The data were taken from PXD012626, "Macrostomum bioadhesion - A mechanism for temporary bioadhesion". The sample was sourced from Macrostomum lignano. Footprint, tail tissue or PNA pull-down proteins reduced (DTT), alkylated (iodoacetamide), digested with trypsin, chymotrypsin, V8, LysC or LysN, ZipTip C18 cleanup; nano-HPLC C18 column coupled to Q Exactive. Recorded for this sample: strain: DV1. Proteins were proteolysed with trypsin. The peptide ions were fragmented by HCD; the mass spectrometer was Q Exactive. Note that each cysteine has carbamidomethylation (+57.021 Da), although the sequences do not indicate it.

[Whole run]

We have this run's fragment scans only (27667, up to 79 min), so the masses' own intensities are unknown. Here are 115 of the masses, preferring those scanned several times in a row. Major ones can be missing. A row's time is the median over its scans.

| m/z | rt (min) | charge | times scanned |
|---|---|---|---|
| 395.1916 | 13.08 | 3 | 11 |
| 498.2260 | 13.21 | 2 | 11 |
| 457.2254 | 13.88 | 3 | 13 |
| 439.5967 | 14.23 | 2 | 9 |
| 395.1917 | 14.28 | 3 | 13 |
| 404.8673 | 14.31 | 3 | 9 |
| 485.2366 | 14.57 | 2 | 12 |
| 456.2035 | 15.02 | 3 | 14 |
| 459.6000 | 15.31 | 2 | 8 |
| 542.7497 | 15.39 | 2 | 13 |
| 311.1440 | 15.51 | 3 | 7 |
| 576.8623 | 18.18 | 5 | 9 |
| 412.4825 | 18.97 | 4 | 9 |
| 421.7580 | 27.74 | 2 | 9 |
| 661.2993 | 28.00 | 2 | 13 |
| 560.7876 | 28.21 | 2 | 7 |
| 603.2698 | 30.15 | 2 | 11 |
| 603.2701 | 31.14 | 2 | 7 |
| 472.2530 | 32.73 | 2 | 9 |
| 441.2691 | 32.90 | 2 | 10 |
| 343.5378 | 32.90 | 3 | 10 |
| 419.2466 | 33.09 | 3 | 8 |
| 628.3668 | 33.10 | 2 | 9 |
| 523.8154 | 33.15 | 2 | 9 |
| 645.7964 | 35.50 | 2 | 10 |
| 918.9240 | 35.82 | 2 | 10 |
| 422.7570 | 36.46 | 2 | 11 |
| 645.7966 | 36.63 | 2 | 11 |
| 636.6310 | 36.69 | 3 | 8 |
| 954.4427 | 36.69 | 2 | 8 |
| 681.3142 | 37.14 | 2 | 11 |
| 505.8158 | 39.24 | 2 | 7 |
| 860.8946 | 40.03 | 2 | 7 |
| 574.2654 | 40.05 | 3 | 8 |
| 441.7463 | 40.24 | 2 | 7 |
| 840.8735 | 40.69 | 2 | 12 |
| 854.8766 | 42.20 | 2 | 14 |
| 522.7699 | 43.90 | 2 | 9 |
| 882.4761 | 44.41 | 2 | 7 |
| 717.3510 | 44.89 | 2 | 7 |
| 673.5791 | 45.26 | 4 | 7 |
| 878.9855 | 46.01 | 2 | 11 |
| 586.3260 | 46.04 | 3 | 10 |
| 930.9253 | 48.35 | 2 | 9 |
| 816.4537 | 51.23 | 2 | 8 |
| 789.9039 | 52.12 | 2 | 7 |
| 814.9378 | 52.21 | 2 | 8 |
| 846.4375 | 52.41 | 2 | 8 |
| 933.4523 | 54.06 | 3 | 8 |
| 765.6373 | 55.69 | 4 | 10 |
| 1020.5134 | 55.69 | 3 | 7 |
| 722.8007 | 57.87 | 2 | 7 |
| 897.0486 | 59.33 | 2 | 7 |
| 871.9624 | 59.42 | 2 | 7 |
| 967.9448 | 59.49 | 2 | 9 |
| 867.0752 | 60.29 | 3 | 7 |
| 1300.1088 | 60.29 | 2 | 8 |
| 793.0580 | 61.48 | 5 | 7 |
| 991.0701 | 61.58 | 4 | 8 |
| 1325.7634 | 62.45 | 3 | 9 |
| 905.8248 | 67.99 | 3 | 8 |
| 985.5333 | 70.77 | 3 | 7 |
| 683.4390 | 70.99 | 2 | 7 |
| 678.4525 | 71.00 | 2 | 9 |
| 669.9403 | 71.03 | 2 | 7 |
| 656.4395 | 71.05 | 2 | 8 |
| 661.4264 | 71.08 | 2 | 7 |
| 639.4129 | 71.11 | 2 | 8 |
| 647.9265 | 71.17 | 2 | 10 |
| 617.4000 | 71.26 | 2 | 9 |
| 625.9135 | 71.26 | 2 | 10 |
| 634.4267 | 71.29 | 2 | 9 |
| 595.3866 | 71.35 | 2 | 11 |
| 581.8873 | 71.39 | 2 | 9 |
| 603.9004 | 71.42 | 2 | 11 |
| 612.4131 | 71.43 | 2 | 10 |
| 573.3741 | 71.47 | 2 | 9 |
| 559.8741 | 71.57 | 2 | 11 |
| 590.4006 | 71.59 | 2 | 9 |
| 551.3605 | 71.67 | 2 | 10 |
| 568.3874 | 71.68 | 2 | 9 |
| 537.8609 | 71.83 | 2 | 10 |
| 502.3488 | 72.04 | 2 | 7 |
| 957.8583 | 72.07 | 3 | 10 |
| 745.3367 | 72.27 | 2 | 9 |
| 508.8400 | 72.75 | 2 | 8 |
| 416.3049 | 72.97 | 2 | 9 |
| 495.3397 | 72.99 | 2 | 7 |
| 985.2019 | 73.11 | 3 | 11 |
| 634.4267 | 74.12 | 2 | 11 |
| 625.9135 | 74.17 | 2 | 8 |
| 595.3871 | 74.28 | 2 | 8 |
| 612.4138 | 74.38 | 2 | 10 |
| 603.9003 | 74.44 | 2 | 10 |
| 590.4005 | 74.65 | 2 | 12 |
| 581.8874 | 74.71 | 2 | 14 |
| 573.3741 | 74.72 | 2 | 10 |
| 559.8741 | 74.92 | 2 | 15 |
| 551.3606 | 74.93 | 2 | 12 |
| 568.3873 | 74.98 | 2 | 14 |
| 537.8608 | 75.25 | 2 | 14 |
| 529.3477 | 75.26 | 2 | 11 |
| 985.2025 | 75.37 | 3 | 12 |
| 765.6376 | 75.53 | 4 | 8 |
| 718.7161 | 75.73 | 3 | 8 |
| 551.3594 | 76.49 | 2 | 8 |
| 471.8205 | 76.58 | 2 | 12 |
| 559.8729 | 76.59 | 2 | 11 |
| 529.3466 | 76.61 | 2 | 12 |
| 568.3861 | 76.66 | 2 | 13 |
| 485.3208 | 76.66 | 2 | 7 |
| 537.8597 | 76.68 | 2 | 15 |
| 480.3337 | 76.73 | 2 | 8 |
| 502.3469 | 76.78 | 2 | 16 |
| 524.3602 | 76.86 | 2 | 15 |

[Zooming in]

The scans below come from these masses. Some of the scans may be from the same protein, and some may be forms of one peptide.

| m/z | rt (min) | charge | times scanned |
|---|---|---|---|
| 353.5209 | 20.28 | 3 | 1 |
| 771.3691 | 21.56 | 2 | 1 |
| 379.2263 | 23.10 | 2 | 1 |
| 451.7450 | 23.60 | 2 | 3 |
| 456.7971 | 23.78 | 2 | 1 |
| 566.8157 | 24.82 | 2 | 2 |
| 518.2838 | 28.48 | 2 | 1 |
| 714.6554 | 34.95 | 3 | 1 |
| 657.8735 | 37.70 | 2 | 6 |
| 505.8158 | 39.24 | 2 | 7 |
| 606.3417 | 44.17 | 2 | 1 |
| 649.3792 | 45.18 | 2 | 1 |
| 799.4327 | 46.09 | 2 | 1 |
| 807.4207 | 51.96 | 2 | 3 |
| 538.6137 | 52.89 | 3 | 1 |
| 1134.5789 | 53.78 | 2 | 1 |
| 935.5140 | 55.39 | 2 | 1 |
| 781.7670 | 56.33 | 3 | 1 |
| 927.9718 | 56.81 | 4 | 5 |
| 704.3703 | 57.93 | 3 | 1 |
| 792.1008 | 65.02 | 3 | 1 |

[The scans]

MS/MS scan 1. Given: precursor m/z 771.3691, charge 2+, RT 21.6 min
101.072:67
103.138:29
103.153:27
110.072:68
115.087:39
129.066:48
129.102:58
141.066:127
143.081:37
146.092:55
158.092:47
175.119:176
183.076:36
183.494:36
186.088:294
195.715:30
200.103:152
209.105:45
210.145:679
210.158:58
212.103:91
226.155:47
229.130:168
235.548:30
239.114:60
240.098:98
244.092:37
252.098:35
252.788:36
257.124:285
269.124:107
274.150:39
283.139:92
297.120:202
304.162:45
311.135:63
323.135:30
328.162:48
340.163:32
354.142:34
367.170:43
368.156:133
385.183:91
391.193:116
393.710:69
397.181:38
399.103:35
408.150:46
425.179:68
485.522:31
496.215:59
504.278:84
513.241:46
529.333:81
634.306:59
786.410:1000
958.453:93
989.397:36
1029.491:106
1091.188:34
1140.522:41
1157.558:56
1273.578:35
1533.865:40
Matched peaks:
175.12 → y1 +R
304.16 → y2 +E
391.19 → y3 +S
504.28 → y4 +L
786.41 → y7 +PGQ
958.45 → y9 +GD
1029.49 → y10 +A
1157.56 → y11 +Q
186.09 → b3 +GGA
257.12 → b4 +A
385.18 → b5 +Q
513.24 → b6 +Q
1140.52 → y11-NH3
634.31 → y12-H2O^2
239.11 → b4-H2O
367.17 → b5-H2O
368.16 → b5-NH3
496.22 → b6-NH3
158.09 → a3
229.13 → a4
115.09 → int. AA-CO
129.07 → int. GA
143.08 → int. AA
200.10 → int. AQ
244.09 → int. AGD
283.14 → int. PGQ
328.16 → int. AQQ
101.07 → immonium Q
Peptide: GGAAQQAGDPGQLSER
Reliability: very strong, 99%
Other contenders: -
Source protein: Uncharacterized protein (BOX15_Mlig017562g1, A0A267ENM9)

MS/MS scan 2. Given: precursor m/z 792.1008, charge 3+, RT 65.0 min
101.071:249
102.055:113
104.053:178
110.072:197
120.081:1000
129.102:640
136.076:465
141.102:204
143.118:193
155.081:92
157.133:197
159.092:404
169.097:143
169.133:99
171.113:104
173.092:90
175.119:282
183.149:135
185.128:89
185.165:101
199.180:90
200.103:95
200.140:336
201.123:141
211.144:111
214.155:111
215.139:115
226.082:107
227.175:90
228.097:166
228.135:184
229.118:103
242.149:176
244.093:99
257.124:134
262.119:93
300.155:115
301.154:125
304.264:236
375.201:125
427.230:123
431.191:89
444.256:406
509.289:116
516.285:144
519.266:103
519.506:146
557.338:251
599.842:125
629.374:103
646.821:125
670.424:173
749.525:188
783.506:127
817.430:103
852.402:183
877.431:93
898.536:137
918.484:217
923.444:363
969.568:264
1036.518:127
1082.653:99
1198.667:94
Matched peaks:
175.12 → y1 +R
444.26 → y4 +PTA
557.34 → y5 +L
670.42 → y6 +L
783.51 → y7 +L
898.54 → y8 +D
969.57 → y9 +A
1082.65 → y10 +I
852.40 → b9
923.44 → b10 +A
1036.52 → b11 +L
646.82 → b13^2 +QQ
427.23 → y4-NH3
300.16 → int. IAD
101.07 → immonium Q
104.05 → immonium M
110.07 → immonium H
Peptide: SGAHPASLMALQQIADLLLPTAR
Reliability: very strong, 99%
Other contenders: -
Source protein: Aldolase_II domain-containing protein (A0A1I8HZD1)

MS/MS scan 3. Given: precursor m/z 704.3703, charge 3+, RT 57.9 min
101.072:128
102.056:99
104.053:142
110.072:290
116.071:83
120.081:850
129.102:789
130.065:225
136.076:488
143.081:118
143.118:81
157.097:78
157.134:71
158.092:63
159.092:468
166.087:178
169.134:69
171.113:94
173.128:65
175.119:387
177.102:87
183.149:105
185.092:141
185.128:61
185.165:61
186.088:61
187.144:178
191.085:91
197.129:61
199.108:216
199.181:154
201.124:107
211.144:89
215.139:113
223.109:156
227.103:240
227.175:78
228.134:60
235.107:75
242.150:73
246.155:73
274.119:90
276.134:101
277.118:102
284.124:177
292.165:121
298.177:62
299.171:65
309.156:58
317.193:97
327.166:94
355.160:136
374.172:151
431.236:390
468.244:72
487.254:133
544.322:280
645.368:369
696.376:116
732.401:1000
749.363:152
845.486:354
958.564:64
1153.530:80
Matched peaks:
175.12 → y1 +R
246.16 → y2 +A
317.19 → y3 +A
431.24 → y4 +N
544.32 → y5 +L
645.37 → y6 +T
732.40 → y7 +S
845.49 → y8 +L
958.56 → y9 +L
292.17 → b2 +YK
1153.53 → b10
158.09 → y1-NH3
143.08 → int. AA
157.10 → int. SP-CO
157.13 → int. AL-CO
173.13 → int. LS-CO
185.09 → int. SP
185.13 → int. AL
186.09 → int. NA
187.14 → int. TL-CO
197.13 → int. TL-H2O
199.11 → int. PE-CO
199.18 → int. LL-CO
201.12 → int. LS
215.14 → int. TL
227.10 → int. PE
227.18 → int. LL
228.13 → int. LN
235.11 → int. FS
242.15 → int. GAL
274.12 → int. SW
284.12 → int. PEG
299.17 → int. LNA
355.16 → int. PEGA
468.24 → int. PEGAL
102.06 → immonium E
120.08 → immonium F
136.08 → immonium Y
159.09 → immonium W
Peptide: YKFSWSPEGALLSTLNAAR
Reliability: very strong, 98%
Other contenders: -
Source protein: Uncharacterized protein (BOX15_Mlig011681g1, A0A267E7W7)

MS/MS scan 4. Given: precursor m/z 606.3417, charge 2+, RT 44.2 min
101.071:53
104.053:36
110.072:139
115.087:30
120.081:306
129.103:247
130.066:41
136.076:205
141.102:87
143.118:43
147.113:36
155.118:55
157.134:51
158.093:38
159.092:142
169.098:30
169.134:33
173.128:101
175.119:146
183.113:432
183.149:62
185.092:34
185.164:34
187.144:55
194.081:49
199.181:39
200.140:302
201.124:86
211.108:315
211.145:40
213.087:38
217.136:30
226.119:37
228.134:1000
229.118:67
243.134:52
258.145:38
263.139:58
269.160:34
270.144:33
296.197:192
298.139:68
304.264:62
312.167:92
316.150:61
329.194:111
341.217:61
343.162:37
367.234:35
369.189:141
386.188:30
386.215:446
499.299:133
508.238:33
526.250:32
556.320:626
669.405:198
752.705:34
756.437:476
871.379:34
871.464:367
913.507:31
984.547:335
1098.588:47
Matched peaks:
175.12 → y1 +R
329.19 → y3 +PG
386.22 → y4 +G
499.30 → y5 +L
556.32 → y6 +G
669.41 → y7 +L
756.44 → y8 +S
871.46 → y9 +D
984.55 → y10 +L
1098.59 → y11 +N
228.13 → b2 +LN
341.22 → b3 +L
158.09 → y1-NH3
312.17 → y3-NH3
369.19 → y4-NH3
211.11 → b2-NH3
526.25 → b5-NH3
200.14 → a2
173.13 → int. SL-CO
183.11 → int. SL-H2O
201.12 → int. SL
229.12 → int. LD
258.15 → int. SLG
298.14 → int. LDS-H2O
316.15 → int. LDS
343.16 → int. NLD
Peptide: LNLDSLGLGPGR
Reliability: very strong, 99%
Other contenders: -
Source protein: non-specific serine/threonine protein kinase (A0A1I8G1T6)

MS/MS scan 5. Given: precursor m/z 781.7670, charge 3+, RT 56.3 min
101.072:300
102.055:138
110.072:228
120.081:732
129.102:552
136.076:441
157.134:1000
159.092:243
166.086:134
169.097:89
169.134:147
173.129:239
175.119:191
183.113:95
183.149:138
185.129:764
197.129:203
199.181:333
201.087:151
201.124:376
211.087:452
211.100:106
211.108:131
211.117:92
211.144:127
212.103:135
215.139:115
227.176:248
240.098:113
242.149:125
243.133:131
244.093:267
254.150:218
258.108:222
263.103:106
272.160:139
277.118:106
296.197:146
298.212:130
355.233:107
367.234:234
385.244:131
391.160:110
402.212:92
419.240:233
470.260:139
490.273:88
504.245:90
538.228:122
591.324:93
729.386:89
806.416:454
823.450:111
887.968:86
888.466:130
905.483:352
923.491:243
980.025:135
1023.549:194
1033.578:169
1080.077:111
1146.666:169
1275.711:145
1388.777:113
Matched peaks:
175.12 → y1 +R
419.24 → y3 +PF
490.27 → y4 +A
591.32 → y5 +T
806.42 → y7 +SQ
905.48 → y8 +V
1033.58 → y9 +K
1146.67 → y10 +L
1275.71 → y11 +E
1388.78 → y12 +L
823.45 → y14^2 +QE
887.97 → y15^2 +E
923.49 → y16^2 +A
980.03 → y17^2 +L
1023.55 → y18^2 +S
1080.08 → y19^2 +L
185.13 → b2 +AL
298.21 → b3 +L
385.24 → b4 +S
402.21 → y3-NH3
888.47 → y8-NH3
367.23 → b4-H2O
157.13 → a2
169.10 → int. AP
173.13 → int. LS-CO
183.11 → int. LS-H2O
199.18 → int. LL-CO
201.09 → int. AE
201.12 → int. LS
215.14 → int. EL-CO
227.18 → int. LL
240.10 → int. EQ-H2O
243.13 → int. EL
254.15 → int. SLA-H2O
258.11 → int. EQ
272.16 → int. SLA
101.07 → immonium Q
102.06 → immonium E
120.08 → immonium F
Peptide: ALLSLAEQELELKVSQTAPFR
Reliability: very strong, 99%
Other contenders: -
Source protein: Leucine zipper transcription factor-like protein 1 (A0A1I8HSP9)

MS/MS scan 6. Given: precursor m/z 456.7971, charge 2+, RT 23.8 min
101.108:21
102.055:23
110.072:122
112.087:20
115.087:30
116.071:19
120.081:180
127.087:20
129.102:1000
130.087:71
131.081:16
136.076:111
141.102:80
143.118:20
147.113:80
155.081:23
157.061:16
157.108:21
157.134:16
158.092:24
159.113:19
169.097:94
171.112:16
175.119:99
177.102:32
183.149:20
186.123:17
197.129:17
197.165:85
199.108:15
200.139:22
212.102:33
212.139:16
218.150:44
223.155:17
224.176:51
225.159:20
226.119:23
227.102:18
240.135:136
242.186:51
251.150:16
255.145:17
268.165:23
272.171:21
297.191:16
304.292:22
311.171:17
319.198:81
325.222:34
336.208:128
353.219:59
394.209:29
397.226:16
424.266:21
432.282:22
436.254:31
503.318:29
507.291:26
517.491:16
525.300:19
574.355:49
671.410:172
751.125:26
Matched peaks:
147.11 → y1 +K
218.15 → y2 +A
319.20 → y3 +T
432.28 → y4 +L
503.32 → y5 +A
574.36 → y6 +A
671.41 → y7 +P
336.21 → y7^2
242.19 → b2 +KL
129.10 → y1-H2O
130.09 → y1-NH3
200.14 → y2-H2O
224.18 → b2-H2O
225.16 → b2-NH3
197.13 → b4-NH3^2
101.11 → a1
240.14 → int. PAA
353.22 → int. LPAA
525.30 → int. PAALTA
Peptide: KLPAALTAK
Reliability: very strong, 99%
Other contenders: -
Source protein: non-specific serine/threonine protein kinase (A0A1I8G1T6)

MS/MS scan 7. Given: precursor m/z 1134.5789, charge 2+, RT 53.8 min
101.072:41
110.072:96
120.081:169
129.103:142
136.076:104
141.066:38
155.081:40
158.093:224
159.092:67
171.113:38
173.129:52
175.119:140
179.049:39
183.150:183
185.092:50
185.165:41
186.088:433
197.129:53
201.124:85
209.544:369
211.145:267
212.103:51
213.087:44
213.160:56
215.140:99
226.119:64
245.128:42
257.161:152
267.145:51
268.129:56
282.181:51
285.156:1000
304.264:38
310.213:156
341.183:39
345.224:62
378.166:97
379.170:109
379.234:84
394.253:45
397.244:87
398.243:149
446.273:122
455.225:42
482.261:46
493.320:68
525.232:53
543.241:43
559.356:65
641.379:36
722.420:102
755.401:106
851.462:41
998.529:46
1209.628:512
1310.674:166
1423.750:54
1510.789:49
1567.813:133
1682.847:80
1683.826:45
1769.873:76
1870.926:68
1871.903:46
Matched peaks:
175.12 → y1 +R
345.22 → y3 +GL
446.27 → y4 +T
559.36 → y5 +I
722.42 → y6 +Y
851.46 → y7 +E
998.53 → y8 +F
1209.63 → y10 +PN
1310.67 → y11 +T
1423.75 → y12 +L
1510.79 → y13 +S
1567.81 → y14 +G
1682.85 → y15 +N[Deamidated]
1769.87 → y16 +S
1870.93 → y17 +T
186.09 → b2 +NA
285.16 → b3 +V
398.24 → b4 +I
267.15 → b3-H2O
268.13 → b3-NH3
482.26 → b5-NH3
158.09 → a2
257.16 → a3
171.11 → int. AV
173.13 → int. SL-CO
185.17 → int. VI-CO
197.13 → int. IT-H2O
201.12 → int. SL
212.10 → int. PN
213.16 → int. VI
215.14 → int. IT
120.08 → immonium F
136.08 → immonium Y
Peptide: NAVITSN[Deamidated]GSLTPNFEYITGLR
Reliability: very strong, 99%
Other contenders: -
Source protein: Uncharacterized protein (BOX15_Mlig011681g1, A0A267E7W7)

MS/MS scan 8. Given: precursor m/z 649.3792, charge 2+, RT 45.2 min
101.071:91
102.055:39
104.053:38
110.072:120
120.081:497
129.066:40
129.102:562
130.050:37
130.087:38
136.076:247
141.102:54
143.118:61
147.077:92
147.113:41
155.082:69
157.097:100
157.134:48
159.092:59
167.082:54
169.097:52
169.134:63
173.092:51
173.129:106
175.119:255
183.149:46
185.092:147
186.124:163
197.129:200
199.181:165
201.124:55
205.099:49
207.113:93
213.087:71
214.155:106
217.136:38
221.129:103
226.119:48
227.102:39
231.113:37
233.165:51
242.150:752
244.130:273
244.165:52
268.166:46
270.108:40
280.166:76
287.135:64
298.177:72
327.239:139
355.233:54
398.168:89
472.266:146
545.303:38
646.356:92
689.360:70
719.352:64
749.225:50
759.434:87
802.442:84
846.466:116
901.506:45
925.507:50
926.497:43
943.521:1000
Matched peaks:
175.12 → y1 +R
545.30 → y4 +LQE
646.36 → y5 +T
759.43 → y6 +L
846.47 → y7 +S
943.52 → y8 +P
472.27 → y8^2
129.07 → b2 +AG
242.15 → b3 +L
355.23 → b4 +I
287.14 → y2-NH3
925.51 → y8-H2O
926.50 → y8-NH3
101.07 → a2
214.16 → a3
327.24 → a4
280.17 → int. IPS-H2O
298.18 → int. IPS
102.06 → immonium E
Peptide: AGLIPSLTLQER
Reliability: very strong, 99%
Other contenders: -
Source protein: MAGUK p55 subfamily member 6-like (A0A1I8J317)

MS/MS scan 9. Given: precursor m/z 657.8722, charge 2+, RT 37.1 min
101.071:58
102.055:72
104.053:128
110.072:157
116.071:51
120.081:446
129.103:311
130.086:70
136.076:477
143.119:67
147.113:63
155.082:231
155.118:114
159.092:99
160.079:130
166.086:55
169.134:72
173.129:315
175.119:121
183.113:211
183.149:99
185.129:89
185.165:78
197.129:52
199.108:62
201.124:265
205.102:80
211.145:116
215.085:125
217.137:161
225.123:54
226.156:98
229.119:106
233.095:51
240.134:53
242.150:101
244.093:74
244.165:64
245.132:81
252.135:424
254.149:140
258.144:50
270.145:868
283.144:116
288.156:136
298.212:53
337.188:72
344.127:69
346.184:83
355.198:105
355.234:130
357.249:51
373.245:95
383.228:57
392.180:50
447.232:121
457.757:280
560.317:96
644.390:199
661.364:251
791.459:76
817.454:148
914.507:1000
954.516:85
Matched peaks:
175.12 → y1 +R
346.18 → y4 +GGG
447.23 → y5 +T
560.32 → y6 +L
661.36 → y7 +T
817.45 → y9 +GV
914.51 → y10 +P
457.76 → y10^2
201.12 → b2 +LS
288.16 → b3 +S
183.11 → b2-H2O
270.15 → b3-H2O
383.23 → b4-H2O
173.13 → a2
155.08 → int. PG
183.15 → int. LP-CO
211.15 → int. LP
240.13 → int. GVT-H2O
254.15 → int. PGV
258.14 → int. GVT
355.20 → int. SLPG
Peptide: LSSLPGVTLTGGGR
Reliability: very strong, 99%
Other contenders: -
Source protein: phosphoglucomutase (alpha-D-glucose-1,6-bisphosphate-dependent) (BOX15_Mlig002733g1, A0A267FSY2)

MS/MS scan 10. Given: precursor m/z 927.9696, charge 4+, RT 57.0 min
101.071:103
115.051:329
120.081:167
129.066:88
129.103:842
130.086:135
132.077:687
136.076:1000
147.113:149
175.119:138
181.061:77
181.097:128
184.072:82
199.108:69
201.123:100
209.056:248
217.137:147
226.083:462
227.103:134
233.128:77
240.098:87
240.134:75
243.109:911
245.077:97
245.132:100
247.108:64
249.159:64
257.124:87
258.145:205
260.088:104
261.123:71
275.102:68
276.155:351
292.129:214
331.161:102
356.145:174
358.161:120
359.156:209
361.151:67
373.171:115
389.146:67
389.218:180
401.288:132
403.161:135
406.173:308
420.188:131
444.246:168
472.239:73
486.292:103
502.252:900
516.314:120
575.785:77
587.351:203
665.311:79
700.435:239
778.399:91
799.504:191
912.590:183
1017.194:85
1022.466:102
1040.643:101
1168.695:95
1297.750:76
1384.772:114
Matched peaks: no ion series assigned
Peptide: unknown

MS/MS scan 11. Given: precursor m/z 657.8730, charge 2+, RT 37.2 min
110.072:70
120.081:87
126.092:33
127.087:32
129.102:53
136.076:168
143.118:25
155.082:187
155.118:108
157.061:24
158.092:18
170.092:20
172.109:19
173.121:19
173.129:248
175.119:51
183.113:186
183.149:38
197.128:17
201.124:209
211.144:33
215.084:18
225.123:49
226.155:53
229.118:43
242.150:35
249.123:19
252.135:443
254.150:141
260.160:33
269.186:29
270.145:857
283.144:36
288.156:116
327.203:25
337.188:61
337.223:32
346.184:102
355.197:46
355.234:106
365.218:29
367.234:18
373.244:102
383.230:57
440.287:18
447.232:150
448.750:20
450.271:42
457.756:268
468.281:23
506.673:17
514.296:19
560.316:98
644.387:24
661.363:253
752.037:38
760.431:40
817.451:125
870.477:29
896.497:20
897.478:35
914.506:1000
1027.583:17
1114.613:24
Same precursor as scan 9 and at about the same time. Shared peaks include that scan's y1, y4, y5, y6, y7, y9, y10 and y10^2.
Matched peaks:
175.12 → y1 +R
346.18 → y4 +GGG
447.23 → y5 +T
560.32 → y6 +L
661.36 → y7 +T
760.43 → y8 +V
817.45 → y9 +G
914.51 → y10 +P
457.76 → y10^2
1027.58 → y11 +L
514.30 → y11^2
1114.61 → y12 +S
201.12 → b2 +LS
288.16 → b3 +S
158.09 → y1-NH3
896.50 → y10-H2O
897.48 → y10-NH3
448.75 → y10-H2O^2
183.11 → b2-H2O
270.15 → b3-H2O
383.23 → b4-H2O
173.13 → a2
260.16 → a3
127.09 → int. PG-CO
155.08 → int. PG
183.15 → int. LP-CO
211.14 → int. LP
254.15 → int. PGV
355.20 → int. SLPG
367.23 → int. LPGV
468.28 → int. PGVTL
Peptide: LSSLPGVTLTGGGR
Reliability: very strong, 99%
Other contenders: -
Source protein: phosphoglucomutase (alpha-D-glucose-1,6-bisphosphate-dependent) (BOX15_Mlig002733g1, A0A267FSY2)

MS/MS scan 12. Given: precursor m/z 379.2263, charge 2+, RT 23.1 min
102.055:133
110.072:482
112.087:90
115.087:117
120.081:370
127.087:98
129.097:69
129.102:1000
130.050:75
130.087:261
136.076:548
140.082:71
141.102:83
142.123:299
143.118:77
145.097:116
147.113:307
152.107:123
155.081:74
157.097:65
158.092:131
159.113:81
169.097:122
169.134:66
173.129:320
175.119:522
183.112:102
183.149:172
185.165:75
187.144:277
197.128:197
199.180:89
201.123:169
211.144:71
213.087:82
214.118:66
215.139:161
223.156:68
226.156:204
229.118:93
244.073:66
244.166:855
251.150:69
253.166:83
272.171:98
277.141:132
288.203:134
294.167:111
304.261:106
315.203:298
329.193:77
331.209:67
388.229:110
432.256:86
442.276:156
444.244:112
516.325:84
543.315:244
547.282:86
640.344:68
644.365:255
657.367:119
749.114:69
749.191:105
Matched peaks:
147.11 → y1 +K
244.17 → y2 +P
315.20 → y3 +A
444.24 → y4 +E
543.32 → y5 +V
644.37 → y6 +T
215.14 → b2 +LT
129.10 → y1-H2O
130.09 → y1-NH3
226.16 → y2-H2O
197.13 → b2-H2O
187.14 → a2
102.06 → immonium E
Peptide: LTVEAPK
Reliability: very strong, 98%
Other contenders: -
Source protein: non-specific serine/threonine protein kinase (A0A1I8G1T6)

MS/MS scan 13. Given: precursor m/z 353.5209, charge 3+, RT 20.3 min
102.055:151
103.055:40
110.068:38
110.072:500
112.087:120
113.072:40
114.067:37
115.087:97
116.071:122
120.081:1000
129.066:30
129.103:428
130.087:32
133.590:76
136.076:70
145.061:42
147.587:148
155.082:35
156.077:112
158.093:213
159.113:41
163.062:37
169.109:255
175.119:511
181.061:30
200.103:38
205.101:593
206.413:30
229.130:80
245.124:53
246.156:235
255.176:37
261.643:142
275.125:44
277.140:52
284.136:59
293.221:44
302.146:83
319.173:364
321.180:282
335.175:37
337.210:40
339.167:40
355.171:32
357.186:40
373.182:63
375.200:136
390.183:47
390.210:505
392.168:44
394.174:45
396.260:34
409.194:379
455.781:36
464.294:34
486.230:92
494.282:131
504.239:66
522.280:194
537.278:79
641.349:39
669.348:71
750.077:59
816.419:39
Matched peaks:
175.12 → y1 +R
319.17 → y3 +GS
390.21 → y4 +A
537.28 → y5 +F
147.59 → b2^2 +HR
409.19 → b3 +D
205.10 → b3^2
522.28 → b4 +L
261.64 → b4^2
669.35 → b5 +F
335.18 → b5^2
158.09 → y1-NH3
245.12 → y2-NH3
302.15 → y3-NH3
373.18 → y4-NH3
277.14 → b2-NH3
392.17 → b3-NH3
494.28 → a4
641.35 → a5
129.07 → int. AG
145.06 → int. GS
110.07 → immonium H
112.09 → immonium R-NH3
120.08 → immonium F
Peptide: HRDLFAGSR
Reliability: very strong, 99%
Other contenders: -
Source protein: EF-hand domain-containing protein (BOX15_Mlig031539g2, A0A267GKA7)

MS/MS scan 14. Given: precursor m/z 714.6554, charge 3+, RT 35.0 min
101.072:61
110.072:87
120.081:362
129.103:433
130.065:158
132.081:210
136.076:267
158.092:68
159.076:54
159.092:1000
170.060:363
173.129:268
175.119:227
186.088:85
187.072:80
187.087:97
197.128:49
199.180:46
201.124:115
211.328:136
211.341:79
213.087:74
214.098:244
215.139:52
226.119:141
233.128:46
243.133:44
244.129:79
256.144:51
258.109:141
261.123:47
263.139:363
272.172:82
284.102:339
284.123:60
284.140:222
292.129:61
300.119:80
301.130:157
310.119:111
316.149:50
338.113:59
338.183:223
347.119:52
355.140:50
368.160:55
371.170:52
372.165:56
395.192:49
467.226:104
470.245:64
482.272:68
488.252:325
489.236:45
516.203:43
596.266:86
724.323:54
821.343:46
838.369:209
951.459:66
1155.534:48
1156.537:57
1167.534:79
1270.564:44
Matched peaks:
175.12 → y1 +R
338.18 → y2 +Y
467.23 → y3 +E
596.27 → y4 +E
724.32 → y5 +Q
838.37 → y6 +N
951.46 → y7 +I
1155.53 → y9 +GF
1270.56 → y10 +D
301.13 → b2 +WN
372.17 → b3 +A
158.09 → y1-NH3
821.34 → y6-NH3
284.10 → b2-NH3
355.14 → b3-NH3
258.11 → int. AAD
101.07 → immonium Q
120.08 → immonium F
136.08 → immonium Y
159.09 → immonium W
1156.54 → y9 iso1
Peptide: WNAADADKDGFINQEEYR
Reliability: very strong, 99%
Other contenders: -
Source protein: EF-hand domain-containing protein (BOX15_Mlig031539g2, A0A267GKA7)

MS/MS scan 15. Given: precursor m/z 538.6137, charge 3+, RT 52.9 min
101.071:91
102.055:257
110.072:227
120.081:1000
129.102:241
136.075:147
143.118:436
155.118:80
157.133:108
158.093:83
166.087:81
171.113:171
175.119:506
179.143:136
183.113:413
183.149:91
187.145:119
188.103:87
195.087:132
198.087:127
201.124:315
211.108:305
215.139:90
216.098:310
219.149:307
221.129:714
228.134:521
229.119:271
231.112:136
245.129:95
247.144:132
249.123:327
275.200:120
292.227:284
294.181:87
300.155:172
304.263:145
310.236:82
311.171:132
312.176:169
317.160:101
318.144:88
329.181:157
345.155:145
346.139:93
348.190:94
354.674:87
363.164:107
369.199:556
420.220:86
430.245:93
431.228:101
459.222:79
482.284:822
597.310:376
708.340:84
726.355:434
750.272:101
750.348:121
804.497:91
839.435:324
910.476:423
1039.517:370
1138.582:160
Matched peaks:
175.12 → y1 +R
312.18 → y2 +H
369.20 → y3 +G
482.28 → y4 +I
597.31 → y5 +D
726.36 → y6 +E
839.44 → y7 +L
420.22 → y7^2
910.48 → y8 +A
1039.52 → y9 +E
1138.58 → y10 +V
228.13 → b2 +LN
329.18 → b3 +T
158.09 → y1-NH3
708.34 → y6-H2O
354.67 → y6-H2O^2
211.11 → b2-NH3
311.17 → b3-H2O
459.22 → b4-NH3
143.12 → int. IG-CO
171.11 → int. IG
188.10 → int. NT-CO
195.09 → int. GH
198.09 → int. NT-H2O
201.12 → int. VE-CO
216.10 → int. NT
219.15 → int. FV-CO
221.13 → int. TF-CO
229.12 → int. VE
231.11 → int. TF-H2O
247.14 → int. FV
249.12 → int. TF
300.16 → int. VEA
345.16 → int. NTF-H2O
348.19 → int. TFV
363.16 → int. NTF
102.06 → immonium E
110.07 → immonium H
120.08 → immonium F
Peptide: LNTFVEALEDIGHR
Reliability: very strong, 99%
Other contenders: -
Source protein: MAGUK p55 subfamily member 6-like (A0A1I8J317)

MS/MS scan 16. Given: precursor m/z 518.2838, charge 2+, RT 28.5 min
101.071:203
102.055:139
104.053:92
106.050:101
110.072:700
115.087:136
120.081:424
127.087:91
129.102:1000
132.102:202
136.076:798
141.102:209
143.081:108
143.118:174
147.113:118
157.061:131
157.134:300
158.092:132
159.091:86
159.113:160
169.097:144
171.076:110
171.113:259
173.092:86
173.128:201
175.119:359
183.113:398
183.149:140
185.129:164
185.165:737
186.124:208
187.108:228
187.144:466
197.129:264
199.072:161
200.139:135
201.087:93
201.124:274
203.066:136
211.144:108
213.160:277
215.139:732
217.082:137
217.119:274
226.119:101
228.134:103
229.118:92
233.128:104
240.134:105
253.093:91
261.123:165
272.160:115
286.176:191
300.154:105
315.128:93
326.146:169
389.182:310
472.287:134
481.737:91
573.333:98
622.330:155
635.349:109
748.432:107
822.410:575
Matched peaks: no ion series assigned
Peptide: none found

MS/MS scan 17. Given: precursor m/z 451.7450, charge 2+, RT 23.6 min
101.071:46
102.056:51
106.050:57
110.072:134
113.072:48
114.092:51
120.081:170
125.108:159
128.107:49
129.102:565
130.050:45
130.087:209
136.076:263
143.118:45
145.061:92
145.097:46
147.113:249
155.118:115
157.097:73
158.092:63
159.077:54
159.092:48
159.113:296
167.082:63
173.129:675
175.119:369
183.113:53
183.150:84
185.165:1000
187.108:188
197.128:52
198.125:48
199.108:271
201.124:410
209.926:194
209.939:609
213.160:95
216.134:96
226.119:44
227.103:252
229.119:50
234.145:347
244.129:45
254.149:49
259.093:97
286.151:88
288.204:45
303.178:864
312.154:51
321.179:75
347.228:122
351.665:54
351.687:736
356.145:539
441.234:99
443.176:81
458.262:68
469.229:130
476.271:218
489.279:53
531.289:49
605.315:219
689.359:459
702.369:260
Matched peaks:
147.11 → y1 +K
234.15 → y2 +S
347.23 → y3 +I
476.27 → y4 +E
605.32 → y5 +E
702.37 → y6 +P
351.69 → y6^2
201.12 → b2 +LS
129.10 → y1-H2O
130.09 → y1-NH3
216.13 → y2-H2O
458.26 → y4-H2O
183.11 → b2-H2O
173.13 → a2
356.15 → int. PEE
443.18 → int. SPEE
469.23 → int. PEEI
102.06 → immonium E
Peptide: LSPEEISK
Reliability: very strong, 99%
Other contenders: -
Source protein: EF-hand domain-containing protein (BOX15_Mlig031539g2, A0A267GKA7)

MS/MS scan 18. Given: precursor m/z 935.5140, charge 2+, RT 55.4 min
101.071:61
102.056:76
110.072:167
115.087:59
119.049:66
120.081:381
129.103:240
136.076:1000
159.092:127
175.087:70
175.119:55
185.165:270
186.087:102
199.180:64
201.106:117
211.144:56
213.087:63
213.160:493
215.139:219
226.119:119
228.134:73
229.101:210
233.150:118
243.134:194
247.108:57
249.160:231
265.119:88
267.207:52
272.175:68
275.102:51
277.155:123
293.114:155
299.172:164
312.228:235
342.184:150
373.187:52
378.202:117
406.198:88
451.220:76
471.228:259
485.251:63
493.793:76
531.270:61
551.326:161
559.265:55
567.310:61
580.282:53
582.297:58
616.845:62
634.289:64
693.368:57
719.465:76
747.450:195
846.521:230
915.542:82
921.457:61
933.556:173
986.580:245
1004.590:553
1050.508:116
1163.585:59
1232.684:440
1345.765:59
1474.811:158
Matched peaks:
233.15 → y2 +LT
213.16 → b2 +VL
312.23 → b3 +V
747.45 → b8
846.52 → b9 +V
933.56 → b10 +S
1004.59 → b11 +A
551.33 → b12^2 +P
1232.68 → b13 +M
616.85 → b13^2
1345.77 → b14 +I
1474.81 → b15 +E
102.06 → y1-H2O
215.14 → y2-H2O
378.20 → y3-H2O
915.54 → b10-H2O
986.58 → b11-H2O
493.79 → b11-H2O^2
185.17 → a2
186.09 → int. GAG
201.11 → int. PM-CO
229.10 → int. PM
243.13 → int. IE
249.16 → int. YL-CO
265.12 → int. EY-CO
275.10 → int. EY-H2O
277.16 → int. YL
293.11 → int. EY
299.17 → int. LGAG
342.18 → int. PMI
406.20 → int. IEY
471.23 → int. PMIE
634.29 → int. PMIEY
110.07 → immonium H
136.08 → immonium Y
Peptide: VLVLGAGHVSAPMIEYLT
Reliability: very strong, 99%
Other contenders: -
Source protein: Uncharacterized protein (BOX15_Mlig011681g1, A0A267E7W7)

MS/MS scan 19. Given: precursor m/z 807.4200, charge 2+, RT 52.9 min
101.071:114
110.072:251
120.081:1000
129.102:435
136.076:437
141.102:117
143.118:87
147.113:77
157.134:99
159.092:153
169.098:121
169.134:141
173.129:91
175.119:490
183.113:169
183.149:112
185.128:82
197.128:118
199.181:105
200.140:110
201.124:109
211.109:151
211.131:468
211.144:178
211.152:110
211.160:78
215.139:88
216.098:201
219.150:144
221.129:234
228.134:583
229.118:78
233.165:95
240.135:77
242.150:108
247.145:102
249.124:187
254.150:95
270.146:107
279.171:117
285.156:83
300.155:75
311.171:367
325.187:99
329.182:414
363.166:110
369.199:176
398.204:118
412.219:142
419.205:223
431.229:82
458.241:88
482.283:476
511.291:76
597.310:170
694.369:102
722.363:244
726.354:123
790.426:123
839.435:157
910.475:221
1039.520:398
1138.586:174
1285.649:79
The same neutral mass as scan 15, in a different charge state and at about the same time. Shared peaks include scan 15's y3, y4, y5, y6, y7, y8, y9 and y10.
Matched peaks:
175.12 → y1 +R
369.20 → y3 +GH
482.28 → y4 +I
597.31 → y5 +D
726.35 → y6 +E
839.44 → y7 +L
910.48 → y8 +A
1039.52 → y9 +E
1138.59 → y10 +V
1285.65 → y11 +F
228.13 → b2 +LN
329.18 → b3 +T
211.11 → b2-NH3
311.17 → b3-H2O
458.24 → b4-H2O
200.14 → a2
157.13 → int. AL-CO
185.13 → int. AL
201.12 → int. VE-CO
216.10 → int. NT
219.15 → int. FV-CO
221.13 → int. TF-CO
229.12 → int. VE
247.15 → int. FV
249.12 → int. TF
300.16 → int. VEA
363.17 → int. NTF
110.07 → immonium H
120.08 → immonium F
Peptide: LNTFVEALEDIGHR
Reliability: very strong, 99%
Other contenders: -
Source protein: MAGUK p55 subfamily member 6-like (A0A1I8J317)

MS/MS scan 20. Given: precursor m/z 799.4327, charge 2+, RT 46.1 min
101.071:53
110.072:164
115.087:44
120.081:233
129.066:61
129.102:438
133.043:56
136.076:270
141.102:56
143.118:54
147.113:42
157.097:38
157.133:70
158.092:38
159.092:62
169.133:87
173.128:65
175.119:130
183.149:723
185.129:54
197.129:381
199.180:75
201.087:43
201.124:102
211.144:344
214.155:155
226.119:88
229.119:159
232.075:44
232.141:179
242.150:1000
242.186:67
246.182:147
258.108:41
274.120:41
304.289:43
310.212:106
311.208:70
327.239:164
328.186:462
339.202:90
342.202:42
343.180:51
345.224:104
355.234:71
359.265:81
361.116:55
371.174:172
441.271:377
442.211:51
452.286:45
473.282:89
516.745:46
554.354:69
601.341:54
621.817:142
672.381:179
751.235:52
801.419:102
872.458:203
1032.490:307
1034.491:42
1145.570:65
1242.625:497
Matched peaks:
175.12 → y1 +R
232.14 → y2 +G
345.22 → y3 +L
473.28 → y4 +Q
601.34 → y5 +Q
672.38 → y6 +A
801.42 → y7 +E
872.46 → y8 +A
1032.49 → y9 +C
516.75 → y9^2
1145.57 → y10 +L
1242.63 → y11 +P
621.82 → y11^2
129.07 → b2 +AG
242.15 → b3 +L
355.23 → b4 +L
452.29 → b5 +P
158.09 → y1-NH3
101.07 → a2
214.16 → a3
327.24 → a4
361.12 → int. CAE
371.17 → int. PLC
442.21 → int. PLCA
133.04 → immonium C(cam)
Peptide: AGLLPLCAEAQQLGR with an M+1 precursor
Reliability: very strong, 99%
Other contenders: -
Source protein: Aldolase_II domain-containing protein (A0A1I8HZD1)

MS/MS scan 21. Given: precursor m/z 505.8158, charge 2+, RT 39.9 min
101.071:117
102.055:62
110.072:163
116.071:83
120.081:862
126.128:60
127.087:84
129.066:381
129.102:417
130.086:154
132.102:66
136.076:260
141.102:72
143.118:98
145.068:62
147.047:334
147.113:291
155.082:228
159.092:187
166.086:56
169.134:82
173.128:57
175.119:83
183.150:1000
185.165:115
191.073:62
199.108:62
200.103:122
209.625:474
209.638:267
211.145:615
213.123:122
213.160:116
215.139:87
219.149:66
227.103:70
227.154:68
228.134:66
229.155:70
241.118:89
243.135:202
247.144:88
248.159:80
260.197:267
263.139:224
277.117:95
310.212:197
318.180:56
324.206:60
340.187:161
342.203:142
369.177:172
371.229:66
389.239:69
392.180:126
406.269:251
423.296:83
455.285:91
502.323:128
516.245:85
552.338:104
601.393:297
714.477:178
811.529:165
Matched peaks:
147.11 → y1 +K
260.20 → y2 +L
389.24 → y3 +E
502.32 → y4 +L
601.39 → y5 +V
714.48 → y6 +I
811.53 → y7 +P
406.27 → y7^2
129.07 → b2 +AG
200.10 → b3 +A
129.10 → y1-H2O
130.09 → y1-NH3
371.23 → y3-H2O
101.07 → a2
310.21 → int. PIV
342.20 → int. VLE
423.30 → int. PIVL
455.29 → int. IVLE
552.34 → int. PIVLE
102.06 → immonium E
Peptide: AGAPIVLELK
Reliability: very strong, 99%
Other contenders: -
Source protein: non-specific serine/threonine protein kinase (A0A1I8G1T6)

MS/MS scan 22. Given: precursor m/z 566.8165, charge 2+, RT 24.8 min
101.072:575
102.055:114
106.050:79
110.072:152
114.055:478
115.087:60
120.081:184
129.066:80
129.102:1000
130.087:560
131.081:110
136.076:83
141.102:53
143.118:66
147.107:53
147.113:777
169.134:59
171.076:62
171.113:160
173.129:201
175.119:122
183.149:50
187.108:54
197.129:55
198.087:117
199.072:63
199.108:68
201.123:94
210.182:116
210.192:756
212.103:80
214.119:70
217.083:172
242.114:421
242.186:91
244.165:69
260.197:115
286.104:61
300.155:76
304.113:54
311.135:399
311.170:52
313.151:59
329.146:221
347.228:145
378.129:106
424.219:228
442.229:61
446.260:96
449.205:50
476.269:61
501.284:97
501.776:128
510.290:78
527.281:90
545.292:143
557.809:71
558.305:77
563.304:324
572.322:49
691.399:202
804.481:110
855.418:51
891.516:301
Matched peaks:
147.11 → y1 +K
260.20 → y2 +I
347.23 → y3 +S
476.27 → y4 +E
563.30 → y5 +S
691.40 → y6 +K
804.48 → y7 +L
891.52 → y8 +S
446.26 → y8^2
510.29 → y9^2 +Q
114.06 → b1 +[Acetyl]-A
242.11 → b2 +Q
329.15 → b3 +S
442.23 → b4 +L
129.10 → y1-H2O
130.09 → y1-NH3
242.19 → y2-H2O
545.29 → y5-H2O
501.28 → y9-H2O^2
501.78 → y9-NH3^2
311.14 → b3-H2O
424.22 → b4-H2O
855.42 → b8-H2O
214.12 → a2
557.81 → prec-H2O^2
558.31 → prec-NH3^2
173.13 → int. SL-CO
199.07 → int. SE-H2O
201.12 → int. SL
217.08 → int. SE
286.10 → int. SES-H2O
304.11 → int. SES
101.07 → immonium Q
102.06 → immonium E
Peptide: [Acetyl]-AQSLKSESIK
Reliability: very strong, 99%
Other contenders: -
Source protein: phosphoglucomutase (alpha-D-glucose-1,6-bisphosphate-dependent) (BOX15_Mlig002733g1, A0A267FSY2)

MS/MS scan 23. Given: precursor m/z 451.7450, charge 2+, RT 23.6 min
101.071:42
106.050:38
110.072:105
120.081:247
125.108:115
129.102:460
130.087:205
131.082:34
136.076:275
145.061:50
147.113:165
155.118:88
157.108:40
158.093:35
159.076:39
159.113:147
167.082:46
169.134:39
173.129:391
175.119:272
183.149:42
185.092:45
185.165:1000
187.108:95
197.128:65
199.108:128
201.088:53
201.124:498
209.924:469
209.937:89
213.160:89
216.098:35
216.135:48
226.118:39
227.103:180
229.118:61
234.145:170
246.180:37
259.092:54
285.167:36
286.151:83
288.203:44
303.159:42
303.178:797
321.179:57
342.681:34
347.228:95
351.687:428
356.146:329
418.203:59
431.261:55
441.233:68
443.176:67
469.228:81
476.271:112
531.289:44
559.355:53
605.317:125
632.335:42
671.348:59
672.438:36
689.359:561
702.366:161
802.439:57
Same precursor as scan 17 and at about the same time. The peaks in common include scan 17's b2, y1, y2, y3, y4, y5, y6 and y6^2.
Matched peaks:
147.11 → y1 +K
234.15 → y2 +S
347.23 → y3 +I
476.27 → y4 +E
605.32 → y5 +E
303.16 → y5^2
702.37 → y6 +P
351.69 → y6^2
201.12 → b2 +LS
129.10 → y1-H2O
130.09 → y1-NH3
216.14 → y2-H2O
342.68 → y6-H2O^2
173.13 → a2
356.15 → int. PEE
443.18 → int. SPEE
469.23 → int. PEEI
Peptide: LSPEEISK
Reliability: very strong, 99%
Other contenders: -
Source protein: EF-hand domain-containing protein (BOX15_Mlig031539g2, A0A267GKA7)
Likely interfering peptide: VIGTLDQR [z=2] - y1 175.12, b2 213.16, y2 303.18, y3 418.20, y4 531.29, y5 632.34, y6 689.36, y7 802.44

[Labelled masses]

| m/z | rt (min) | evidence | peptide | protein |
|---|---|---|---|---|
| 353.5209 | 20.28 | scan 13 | HRDLFAGSR | EF-hand domain-containing protein (A0A267GKA7) |
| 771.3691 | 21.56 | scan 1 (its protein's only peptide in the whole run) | GGAAQQAGDPGQLSER | Uncharacterized protein (A0A267ENM9) (rests on one peptide) |
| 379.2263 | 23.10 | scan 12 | LTVEAPK | non-specific serine/threonine protein kinase (A0A1I8G1T6) |
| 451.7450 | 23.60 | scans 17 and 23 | LSPEEISK | EF-hand domain-containing protein (A0A267GKA7) |
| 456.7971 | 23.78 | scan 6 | KLPAALTAK | non-specific serine/threonine protein kinase (A0A1I8G1T6) |
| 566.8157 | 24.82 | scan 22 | [Acetyl]-AQSLKSESIK | phosphoglucomutase (alpha-D-glucose-1,6-bisphosphate-dependent) (A0A267FSY2) |
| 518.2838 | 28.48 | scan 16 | unassigned | - |
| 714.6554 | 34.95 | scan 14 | WNAADADKDGFINQEEYR | EF-hand domain-containing protein (A0A267GKA7) |
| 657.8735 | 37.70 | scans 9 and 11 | LSSLPGVTLTGGGR | phosphoglucomutase (alpha-D-glucose-1,6-bisphosphate-dependent) (A0A267FSY2) |
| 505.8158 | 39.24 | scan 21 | AGAPIVLELK | non-specific serine/threonine protein kinase (A0A1I8G1T6) |
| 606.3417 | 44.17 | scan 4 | LNLDSLGLGPGR | non-specific serine/threonine protein kinase (A0A1I8G1T6) |
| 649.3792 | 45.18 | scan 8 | AGLIPSLTLQER | MAGUK p55 subfamily member 6-like (A0A1I8J317) |
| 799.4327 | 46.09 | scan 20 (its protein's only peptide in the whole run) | AGLLPLCAEAQQLGR with an M+1 precursor | Aldolase_II domain-containing protein (A0A1I8HZD1) (rests on one peptide) |
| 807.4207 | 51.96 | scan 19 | LNTFVEALEDIGHR | MAGUK p55 subfamily member 6-like (A0A1I8J317) |
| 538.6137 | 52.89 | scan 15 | LNTFVEALEDIGHR | MAGUK p55 subfamily member 6-like (A0A1I8J317) |
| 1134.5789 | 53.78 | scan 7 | NAVITSN[Deamidated]GSLTPNFEYITGLR | Uncharacterized protein (A0A267E7W7) |
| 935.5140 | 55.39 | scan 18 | VLVLGAGHVSAPMIEYLT | Uncharacterized protein (A0A267E7W7) |
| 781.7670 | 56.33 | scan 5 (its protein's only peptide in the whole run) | ALLSLAEQELELKVSQTAPFR | Leucine zipper transcription factor-like protein 1 (A0A1I8HSP9) (rests on one peptide) |
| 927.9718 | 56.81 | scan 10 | unassigned | - |
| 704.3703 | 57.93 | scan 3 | YKFSWSPEGALLSTLNAAR | Uncharacterized protein (A0A267E7W7) |
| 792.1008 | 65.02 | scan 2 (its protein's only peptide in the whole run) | SGAHPASLMALQQIADLLLPTAR | Aldolase_II domain-containing protein (A0A1I8HZD1) (rests on one peptide) |

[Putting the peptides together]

- Scans 2 and 20: 2 peptides of Aldolase_II domain-containing protein (A0A1I8HZD1). These scans cover residues 56-78 and 228-242 of its 483 residues.
- Scans 3, 7 and 18: 3 peptides of Uncharacterized protein (BOX15_Mlig011681g1, A0A267E7W7). These scans cover residues 453-473, 493-510 and 658-676 of its 937 residues.
- Scans 4, 6, 12 and 21: 4 peptides of non-specific serine/threonine protein kinase (A0A1I8G1T6). These scans cover residues 807-816, 1089-1100, 3798-3806 and 3883-3889 of its 4095 residues.
- Scans 8, 15 and 19: 2 peptides of MAGUK p55 subfamily member 6-like (A0A1I8J317). These scans cover residues 125-138 and 378-389 of its 652 residues.
- Scans 9, 11 and 22: 2 peptides of phosphoglucomutase (alpha-D-glucose-1,6-bisphosphate-dependent) (BOX15_Mlig002733g1, A0A267FSY2). These scans cover residues 4-13 and 450-463 of its 561 residues.
- Scans 13, 14, 17 and 23: 3 peptides of EF-hand domain-containing protein (BOX15_Mlig031539g2, A0A267GKA7). These scans cover residues 232-249 and 360-376 of its 394 residues.